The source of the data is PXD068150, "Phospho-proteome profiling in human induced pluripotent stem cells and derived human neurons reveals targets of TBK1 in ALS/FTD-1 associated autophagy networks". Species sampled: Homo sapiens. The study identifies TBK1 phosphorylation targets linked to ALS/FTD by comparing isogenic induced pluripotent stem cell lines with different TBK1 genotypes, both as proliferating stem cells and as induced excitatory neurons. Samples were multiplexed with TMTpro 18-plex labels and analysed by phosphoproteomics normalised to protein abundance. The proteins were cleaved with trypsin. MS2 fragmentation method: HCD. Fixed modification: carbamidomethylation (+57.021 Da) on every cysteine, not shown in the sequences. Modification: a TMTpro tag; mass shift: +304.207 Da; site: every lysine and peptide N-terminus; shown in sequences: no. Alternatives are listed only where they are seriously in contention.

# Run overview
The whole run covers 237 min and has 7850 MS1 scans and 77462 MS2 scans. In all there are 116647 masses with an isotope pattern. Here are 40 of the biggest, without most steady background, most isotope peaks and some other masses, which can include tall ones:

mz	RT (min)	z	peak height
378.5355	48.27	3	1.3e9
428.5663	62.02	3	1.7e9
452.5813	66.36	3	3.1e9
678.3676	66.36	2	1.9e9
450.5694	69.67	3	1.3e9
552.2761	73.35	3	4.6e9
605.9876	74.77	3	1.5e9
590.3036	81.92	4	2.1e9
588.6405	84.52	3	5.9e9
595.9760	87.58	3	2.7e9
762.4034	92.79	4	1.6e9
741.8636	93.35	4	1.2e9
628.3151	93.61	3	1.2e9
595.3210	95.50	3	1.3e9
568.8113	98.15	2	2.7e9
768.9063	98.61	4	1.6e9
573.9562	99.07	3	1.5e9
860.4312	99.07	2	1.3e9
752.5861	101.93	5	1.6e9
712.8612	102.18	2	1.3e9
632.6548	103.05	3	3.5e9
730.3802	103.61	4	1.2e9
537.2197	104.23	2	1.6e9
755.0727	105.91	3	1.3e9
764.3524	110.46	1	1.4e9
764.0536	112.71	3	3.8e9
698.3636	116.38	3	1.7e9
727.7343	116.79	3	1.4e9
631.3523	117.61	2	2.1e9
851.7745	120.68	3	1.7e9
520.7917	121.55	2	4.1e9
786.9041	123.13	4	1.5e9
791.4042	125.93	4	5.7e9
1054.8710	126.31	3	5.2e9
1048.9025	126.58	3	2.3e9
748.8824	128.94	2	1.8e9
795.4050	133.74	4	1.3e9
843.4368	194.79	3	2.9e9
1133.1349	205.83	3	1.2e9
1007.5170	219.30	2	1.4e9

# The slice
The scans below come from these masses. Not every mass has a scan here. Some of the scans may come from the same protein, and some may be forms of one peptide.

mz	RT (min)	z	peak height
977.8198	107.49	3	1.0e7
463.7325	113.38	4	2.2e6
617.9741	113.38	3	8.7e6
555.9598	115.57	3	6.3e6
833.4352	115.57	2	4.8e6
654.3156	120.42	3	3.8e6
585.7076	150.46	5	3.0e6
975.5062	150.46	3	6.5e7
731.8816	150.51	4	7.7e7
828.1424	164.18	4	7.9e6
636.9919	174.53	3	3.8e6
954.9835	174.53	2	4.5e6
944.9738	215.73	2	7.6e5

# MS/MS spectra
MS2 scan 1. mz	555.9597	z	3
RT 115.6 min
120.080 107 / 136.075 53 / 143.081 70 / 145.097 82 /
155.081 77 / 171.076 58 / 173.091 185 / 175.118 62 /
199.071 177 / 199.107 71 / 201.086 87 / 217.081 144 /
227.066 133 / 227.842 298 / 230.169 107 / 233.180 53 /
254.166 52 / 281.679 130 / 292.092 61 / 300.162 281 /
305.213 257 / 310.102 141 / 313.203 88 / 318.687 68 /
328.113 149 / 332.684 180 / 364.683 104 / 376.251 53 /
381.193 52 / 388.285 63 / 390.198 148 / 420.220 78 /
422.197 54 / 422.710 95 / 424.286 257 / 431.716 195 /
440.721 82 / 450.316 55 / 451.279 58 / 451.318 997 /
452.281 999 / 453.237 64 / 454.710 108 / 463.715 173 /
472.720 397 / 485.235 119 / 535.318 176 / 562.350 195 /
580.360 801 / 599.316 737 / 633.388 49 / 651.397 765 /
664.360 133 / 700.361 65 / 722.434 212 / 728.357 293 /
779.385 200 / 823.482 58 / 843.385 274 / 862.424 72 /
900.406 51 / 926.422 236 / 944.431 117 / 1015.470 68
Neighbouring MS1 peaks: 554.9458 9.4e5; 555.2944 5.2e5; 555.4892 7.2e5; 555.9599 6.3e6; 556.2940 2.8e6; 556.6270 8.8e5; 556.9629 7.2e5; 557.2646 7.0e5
Assigned peaks: immonium F (120.080); int. AA (143.081); int. TA-CO (145.097); int. TA-H2O (155.081); int. TA (173.091); int. DT-H2O (199.071); int. AE (201.086); int. DT (217.081); y2-H2O++ (281.679); tag ion (305.213); a1+ (424.286); y1+ (451.318); b1+ (452.281); b2-CH4SO+ (535.318); y2-H2O+ (562.350); y2+ (580.360); b2+ (599.316); y3-H2O+ (633.388); y3+ (651.397); b3-CH4SO+ (664.360); a3+ (700.361); y4+ (722.434); b3+ (728.357); b4-CH4SO+ (779.385); y5+ (823.482); b4+ (843.385); b5-H2O+ (926.422); b5+ (944.431); b6+ (1015.470)
Call: FM[+15.9949]EDTAAEK (prob. 99%)

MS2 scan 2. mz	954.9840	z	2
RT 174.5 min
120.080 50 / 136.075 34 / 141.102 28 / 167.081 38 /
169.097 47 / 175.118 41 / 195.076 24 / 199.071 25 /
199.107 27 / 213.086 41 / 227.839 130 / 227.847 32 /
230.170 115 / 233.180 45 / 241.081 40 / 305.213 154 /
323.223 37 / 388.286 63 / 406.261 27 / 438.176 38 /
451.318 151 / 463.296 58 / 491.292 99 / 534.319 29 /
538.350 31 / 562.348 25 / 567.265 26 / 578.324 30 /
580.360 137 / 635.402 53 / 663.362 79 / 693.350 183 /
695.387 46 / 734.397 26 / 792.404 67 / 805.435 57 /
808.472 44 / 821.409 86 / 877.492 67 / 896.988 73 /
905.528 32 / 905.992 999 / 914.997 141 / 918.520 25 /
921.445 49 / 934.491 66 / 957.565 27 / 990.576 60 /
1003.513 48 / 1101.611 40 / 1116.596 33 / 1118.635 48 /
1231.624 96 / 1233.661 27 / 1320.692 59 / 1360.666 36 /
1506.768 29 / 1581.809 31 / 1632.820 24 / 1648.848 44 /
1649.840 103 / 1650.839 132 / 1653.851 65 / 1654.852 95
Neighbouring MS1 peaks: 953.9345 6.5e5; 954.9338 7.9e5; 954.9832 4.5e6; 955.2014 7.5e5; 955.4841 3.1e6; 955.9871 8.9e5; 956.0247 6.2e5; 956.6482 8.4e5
Assigned peaks: tag ion (305.213); y1+ (451.318); a1+ (463.296); b1+ (491.292); y2-H2O+ (562.348); b2+ (578.324); y2+ (580.360); b3+ (693.350); y3+ (695.387); y4+ (808.472); b4+ (821.409); y5-H3PO4+ (877.492); prec-H3PO4++ (905.992); b5+ (934.491); y6-H3PO4+ (990.576); b6-H3PO4+ (1003.513); b7-H3PO4+ (1116.596); y7-H3PO4+ (1118.635); b8-H3PO4+ (1231.624); y8-H3PO4+ (1233.661); y9-H3PO4+ (1320.692); b9-H3PO4+ (1360.666)
Call: WSDQLS[+79.9663]LDEK (prob. 99%)

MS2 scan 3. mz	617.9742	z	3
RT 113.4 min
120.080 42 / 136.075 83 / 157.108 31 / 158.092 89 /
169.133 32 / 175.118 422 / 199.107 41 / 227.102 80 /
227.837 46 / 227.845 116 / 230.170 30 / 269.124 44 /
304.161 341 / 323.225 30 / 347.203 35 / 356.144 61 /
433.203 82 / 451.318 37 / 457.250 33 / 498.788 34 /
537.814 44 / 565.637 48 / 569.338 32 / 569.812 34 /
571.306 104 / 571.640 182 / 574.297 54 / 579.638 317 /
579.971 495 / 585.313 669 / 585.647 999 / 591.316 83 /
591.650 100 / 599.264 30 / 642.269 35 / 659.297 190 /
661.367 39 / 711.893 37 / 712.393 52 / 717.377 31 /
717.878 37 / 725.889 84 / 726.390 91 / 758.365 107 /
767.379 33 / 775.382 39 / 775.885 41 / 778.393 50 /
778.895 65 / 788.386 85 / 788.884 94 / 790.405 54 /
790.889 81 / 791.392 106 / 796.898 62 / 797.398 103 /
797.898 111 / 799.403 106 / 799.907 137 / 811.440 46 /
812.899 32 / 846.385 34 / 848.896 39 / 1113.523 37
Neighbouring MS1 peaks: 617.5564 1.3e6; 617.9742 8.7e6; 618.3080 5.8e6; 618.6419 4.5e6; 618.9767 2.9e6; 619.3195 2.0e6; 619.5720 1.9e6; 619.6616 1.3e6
Assigned peaks: immonium F (120.080); immonium Y (136.075); y1-H2O+ (157.108); y1-NH3+ (158.092); y1+ (175.118); y2+ (304.161); b3-H3PO4++ (347.203); int. PEE (356.144); y3+ (433.203); b5-H3PO4++ (498.788); prec-H3PO4+++ (585.313); prec-H3PO4+++ 13C (585.647); y5-NH3+ (642.269); y5+ (659.297); b8-H3PO4++ (661.367); b9-H3PO4++ (725.889); b9-H3PO4++ 13C (726.390); y6+ (758.365); b10-H3PO4++ (790.405)
Call: RYS[+79.9663]FRVPEEER (prob. 99%)

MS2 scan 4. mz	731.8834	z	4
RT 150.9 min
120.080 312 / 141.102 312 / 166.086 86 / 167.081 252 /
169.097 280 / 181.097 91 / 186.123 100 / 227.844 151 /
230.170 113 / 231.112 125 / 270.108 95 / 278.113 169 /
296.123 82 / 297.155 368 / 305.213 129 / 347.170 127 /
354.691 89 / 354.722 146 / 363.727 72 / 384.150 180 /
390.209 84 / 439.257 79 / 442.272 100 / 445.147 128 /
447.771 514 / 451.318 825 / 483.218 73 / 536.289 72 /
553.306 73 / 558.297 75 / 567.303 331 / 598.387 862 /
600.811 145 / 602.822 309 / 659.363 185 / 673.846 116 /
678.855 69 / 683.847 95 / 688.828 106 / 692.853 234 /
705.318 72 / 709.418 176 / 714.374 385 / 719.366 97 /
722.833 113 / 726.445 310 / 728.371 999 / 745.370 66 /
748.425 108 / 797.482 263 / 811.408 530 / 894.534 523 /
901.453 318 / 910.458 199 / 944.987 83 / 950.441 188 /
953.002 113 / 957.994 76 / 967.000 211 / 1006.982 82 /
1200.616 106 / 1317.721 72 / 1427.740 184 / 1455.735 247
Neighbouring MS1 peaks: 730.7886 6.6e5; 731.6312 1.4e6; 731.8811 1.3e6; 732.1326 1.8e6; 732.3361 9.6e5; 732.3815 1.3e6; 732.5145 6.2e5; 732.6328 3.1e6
Assigned peaks: immonium F (120.080); int. AP-CO (141.102); int. AP (169.097); int. PAQ (297.155); tag ion (305.213); int. AQF (347.170); y3++ (363.727); y5-NH3++ (439.257); y5++ (447.771); y1+ (451.318); b7++ (536.289); y2+ (598.387); b8++ (600.811); b10-H2O++ (683.847); b10++ (692.853); y3-NH3+ (709.418); b11-H2O++ (719.366); y3+ (726.445); b11++ (728.371); b4+ (748.425); y4+ (797.482); b13-H3PO4++ (811.408); y5+ (894.534); b15-H3PO4++ (910.458); b15-H2O++ (950.441); b16-H3PO4++ (967.000); b16-H2O++ (1006.982); b8+ (1200.616); a11+ (1427.740); b11+ (1455.735)
Call: EASRPPEEPSAPS[+79.9663]PTLPAQFK (prob. 95%)

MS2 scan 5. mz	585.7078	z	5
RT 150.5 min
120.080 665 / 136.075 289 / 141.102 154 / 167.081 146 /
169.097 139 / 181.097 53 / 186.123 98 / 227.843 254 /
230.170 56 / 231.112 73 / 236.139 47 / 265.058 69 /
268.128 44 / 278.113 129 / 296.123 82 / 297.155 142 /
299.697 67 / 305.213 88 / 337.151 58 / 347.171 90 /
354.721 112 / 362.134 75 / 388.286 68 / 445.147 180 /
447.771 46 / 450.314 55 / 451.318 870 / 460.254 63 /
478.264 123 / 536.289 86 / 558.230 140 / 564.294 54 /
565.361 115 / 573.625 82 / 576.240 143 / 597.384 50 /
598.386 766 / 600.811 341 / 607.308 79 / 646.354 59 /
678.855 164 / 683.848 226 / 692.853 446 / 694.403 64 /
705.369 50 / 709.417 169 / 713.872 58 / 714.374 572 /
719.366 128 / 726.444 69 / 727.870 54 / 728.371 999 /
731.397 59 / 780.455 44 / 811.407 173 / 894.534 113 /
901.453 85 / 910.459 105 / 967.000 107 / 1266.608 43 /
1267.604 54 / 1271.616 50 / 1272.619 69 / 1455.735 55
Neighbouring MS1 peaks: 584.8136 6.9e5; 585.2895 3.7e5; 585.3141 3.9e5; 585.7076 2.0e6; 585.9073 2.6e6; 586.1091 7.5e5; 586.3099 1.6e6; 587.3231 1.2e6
The same neutral mass as scan 4, in a different charge state and at about the same time. The peaks in common include that scan's b10++, b11+, b11++, y1+, y2+, y3+, y5+ and y5++.
Assigned peaks: immonium F (120.080); int. AP-CO (141.102); int. AP (169.097); int. PS[+79.9663] (265.058); int. PAQ (297.155); y2++ (299.697); tag ion (305.213); int. AQF (347.171); y5++ (447.771); y1+ (451.318); b7++ (536.289); int. PS[+79.9663]PTL (576.240); y2+ (598.386); b8++ (600.811); b10-H2O++ (683.848); b10++ (692.853); y3-NH3+ (709.417); b11-H2O++ (719.366); y3+ (726.444); b11++ (728.371); b4-NH3+ (731.397); y4-NH3+ (780.455); b13-H3PO4++ (811.407); y5+ (894.534); b15-H3PO4++ (910.459); b16-H3PO4++ (967.000); b11+ (1455.735)
Call: EASRPPEEPSAPS[+79.9663]PTLPAQFK (prob. 95%)

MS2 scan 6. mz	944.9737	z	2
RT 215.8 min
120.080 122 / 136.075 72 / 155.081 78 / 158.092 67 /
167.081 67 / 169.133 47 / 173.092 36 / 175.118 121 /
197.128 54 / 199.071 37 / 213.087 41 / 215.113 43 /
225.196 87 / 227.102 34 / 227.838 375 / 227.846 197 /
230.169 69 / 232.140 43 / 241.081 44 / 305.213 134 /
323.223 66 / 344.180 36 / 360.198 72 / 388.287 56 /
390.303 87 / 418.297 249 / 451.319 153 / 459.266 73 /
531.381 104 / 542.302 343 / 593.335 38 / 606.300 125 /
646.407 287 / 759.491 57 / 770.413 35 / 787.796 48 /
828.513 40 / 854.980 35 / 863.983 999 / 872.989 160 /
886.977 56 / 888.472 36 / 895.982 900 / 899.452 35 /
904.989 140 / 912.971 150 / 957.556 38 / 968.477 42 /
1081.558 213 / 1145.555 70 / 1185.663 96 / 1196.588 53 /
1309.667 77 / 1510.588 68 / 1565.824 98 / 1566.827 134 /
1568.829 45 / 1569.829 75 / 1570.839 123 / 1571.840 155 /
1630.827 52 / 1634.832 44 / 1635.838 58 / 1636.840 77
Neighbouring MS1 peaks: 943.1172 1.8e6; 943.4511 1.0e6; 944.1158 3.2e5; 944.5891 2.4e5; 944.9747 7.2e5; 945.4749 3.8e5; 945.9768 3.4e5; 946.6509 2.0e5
Assigned peaks: y1-NH3+ (158.092); y1+ (175.118); y2-NH3+ (215.113); y2+ (232.140); tag ion (305.213); y4+ (360.198); a1+ (390.303); b1+ (418.297); y5+ (459.266); b2+ (531.381); y6-CH4SO+ (542.302); y6+ (606.300); b3+ (646.407); b4+ (759.491); y8-CH4SO+ (770.413); b5-H3PO4+ (828.513); prec-H3PO4++ (895.982); y9-CH4SO+ (899.452); prec-CH4SO++ (912.971); b6-H3PO4+ (957.556); y11-H3PO4+ (1145.555); b8-H3PO4+ (1185.663)
Call: LLDIS[+79.9663]ELDM[+15.9949]VGAGR (prob. 99%)

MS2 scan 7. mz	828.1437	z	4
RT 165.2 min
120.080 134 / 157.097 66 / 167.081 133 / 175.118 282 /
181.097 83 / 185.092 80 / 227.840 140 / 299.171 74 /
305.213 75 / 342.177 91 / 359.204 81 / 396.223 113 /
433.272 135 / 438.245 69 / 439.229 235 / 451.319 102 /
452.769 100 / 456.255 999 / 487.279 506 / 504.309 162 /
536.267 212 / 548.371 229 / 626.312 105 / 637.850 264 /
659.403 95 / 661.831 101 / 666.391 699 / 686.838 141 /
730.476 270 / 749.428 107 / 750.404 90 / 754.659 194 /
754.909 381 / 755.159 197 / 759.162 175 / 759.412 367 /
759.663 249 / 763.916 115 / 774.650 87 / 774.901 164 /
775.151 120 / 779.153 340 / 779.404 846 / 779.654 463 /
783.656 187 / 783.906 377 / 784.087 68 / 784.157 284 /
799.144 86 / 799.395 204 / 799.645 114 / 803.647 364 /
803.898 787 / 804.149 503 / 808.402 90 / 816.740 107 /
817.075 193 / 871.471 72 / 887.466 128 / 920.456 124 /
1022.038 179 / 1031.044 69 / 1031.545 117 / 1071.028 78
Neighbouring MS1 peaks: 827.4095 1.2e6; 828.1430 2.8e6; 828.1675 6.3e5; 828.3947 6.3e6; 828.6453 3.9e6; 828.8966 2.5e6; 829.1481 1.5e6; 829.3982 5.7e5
Assigned peaks: immonium F (120.080); int. PS-CO (157.097); int. PS-H2O (167.081); y1+ (175.118); int. PS (185.092); tag ion (305.213); y3-NH3+ (342.177); y3+ (359.204); b1+ (433.272); y4-H2O+ (438.245); y4-NH3+ (439.229); b5++ (452.769); y4+ (456.255); b2-NH3+ (487.279); b2+ (504.309); b6++ (536.267); b8-H3PO4++ (626.312); y12-H3PO4++ (637.850); b9-H3PO4++ (661.831); y6+ (666.391); y12++ (686.838); y7-H3PO4+ (749.428); prec-H3PO4++++ (803.647); prec-H3PO4++++ 13C (803.898); prec-H3PO4++++ 13C2 (804.149); b14-H3PO4++ (920.456); y20-H3PO4++ (1071.028)
Call: QAPFRS[+79.9663]PT[+79.9663]APSVFSPTGNRT[+79.9663]PIPPSR (prob. 75%); or QAPFRS[+79.9663]PTAPSVFS[+79.9663]PTGNRT[+79.9663]PIPPSR (prob. 15%); or QAPFRS[+79.9663]PT[+79.9663]APSVFSPT[+79.9663]GNRTPIPPSR (prob. 5%)

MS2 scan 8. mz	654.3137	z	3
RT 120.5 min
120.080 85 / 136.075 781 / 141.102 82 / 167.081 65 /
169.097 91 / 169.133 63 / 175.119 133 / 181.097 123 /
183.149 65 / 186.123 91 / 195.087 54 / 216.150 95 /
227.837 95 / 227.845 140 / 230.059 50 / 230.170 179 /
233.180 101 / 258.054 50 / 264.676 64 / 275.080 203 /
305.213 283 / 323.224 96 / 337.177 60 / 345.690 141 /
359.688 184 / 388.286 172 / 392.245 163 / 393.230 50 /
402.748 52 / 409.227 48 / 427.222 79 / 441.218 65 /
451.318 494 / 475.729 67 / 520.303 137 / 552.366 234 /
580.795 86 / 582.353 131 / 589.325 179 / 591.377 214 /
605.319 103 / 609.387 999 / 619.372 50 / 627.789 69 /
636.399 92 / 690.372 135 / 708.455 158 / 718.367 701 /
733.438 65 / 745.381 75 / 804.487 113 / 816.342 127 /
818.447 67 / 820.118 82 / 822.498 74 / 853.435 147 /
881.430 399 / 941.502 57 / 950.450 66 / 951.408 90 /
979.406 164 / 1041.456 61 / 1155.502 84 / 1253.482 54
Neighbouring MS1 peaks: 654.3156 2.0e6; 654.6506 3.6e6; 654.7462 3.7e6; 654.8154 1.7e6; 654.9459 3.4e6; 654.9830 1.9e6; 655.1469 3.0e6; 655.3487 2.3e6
Assigned peaks: immonium Y (136.075); int. CN (275.080); tag ion (305.213); b1+ (392.245); y5-H2O++ (402.748); y1+ (451.318); b2+ (520.303); y2+ (552.366); b3-H3PO4+ (589.325); y3-H2O+ (591.377); y3+ (609.387); y4+ (708.455); b4-H3PO4+ (718.367); y5-H2O+ (804.487); b4+ (816.342); y5+ (822.498); b5-H3PO4+ (881.430); a5+ (951.408); b5+ (979.406); b6-H3PO4+ (1041.456); b7-H3PO4+ (1155.502); b7+ (1253.482)
Call: SQS[+79.9663]EYCNVGTK (prob. 99%)

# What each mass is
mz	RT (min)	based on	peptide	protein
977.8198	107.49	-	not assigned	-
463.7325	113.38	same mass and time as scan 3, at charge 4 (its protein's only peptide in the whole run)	RYS[+79.9663]FRVPEEER	CDC42BPA (rests on one peptide)
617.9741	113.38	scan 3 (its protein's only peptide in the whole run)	RYS[+79.9663]FRVPEEER	CDC42BPA (rests on one peptide)
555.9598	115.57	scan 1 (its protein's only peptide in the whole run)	FM[+15.9949]EDTAAEK	ACY1 (rests on one peptide)
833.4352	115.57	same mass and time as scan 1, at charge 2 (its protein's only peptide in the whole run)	FM[+15.9949]EDTAAEK	ACY1 (rests on one peptide)
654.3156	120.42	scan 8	SQS[+79.9663]EYCNVGTK	WDFY3
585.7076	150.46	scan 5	EASRPPEEPSAPS[+79.9663]PTLPAQFK	NELFA
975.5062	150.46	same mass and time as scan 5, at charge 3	EASRPPEEPSAPS[+79.9663]PTLPAQFK	NELFA
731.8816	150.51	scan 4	EASRPPEEPSAPS[+79.9663]PTLPAQFK	NELFA
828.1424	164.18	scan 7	QAPFRS[+79.9663]PT[+79.9663]APSVFSPTGNRT[+79.9663]PIPPSR (site uncertain)	NELFA
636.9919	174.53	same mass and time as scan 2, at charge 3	WSDQLS[+79.9663]LDEK	WDFY3
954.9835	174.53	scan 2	WSDQLS[+79.9663]LDEK	WDFY3
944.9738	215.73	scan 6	LLDIS[+79.9663]ELDM[+15.9949]VGAGR	NELFA

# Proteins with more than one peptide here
- Scans 2 and 8: 2 peptides of WD repeat and FYVE domain-containing protein 3 (WDFY3, Q8IZQ1). These scans cover residues 1940-1950 and 3334-3343 of its 3526 residues.
- Scans 4, 5, 6 and 7: 3 peptides of Negative elongation factor A (NELFA, Q9H3P2). These scans cover residues 220-245, 256-269 and 351-371 of its 528 residues.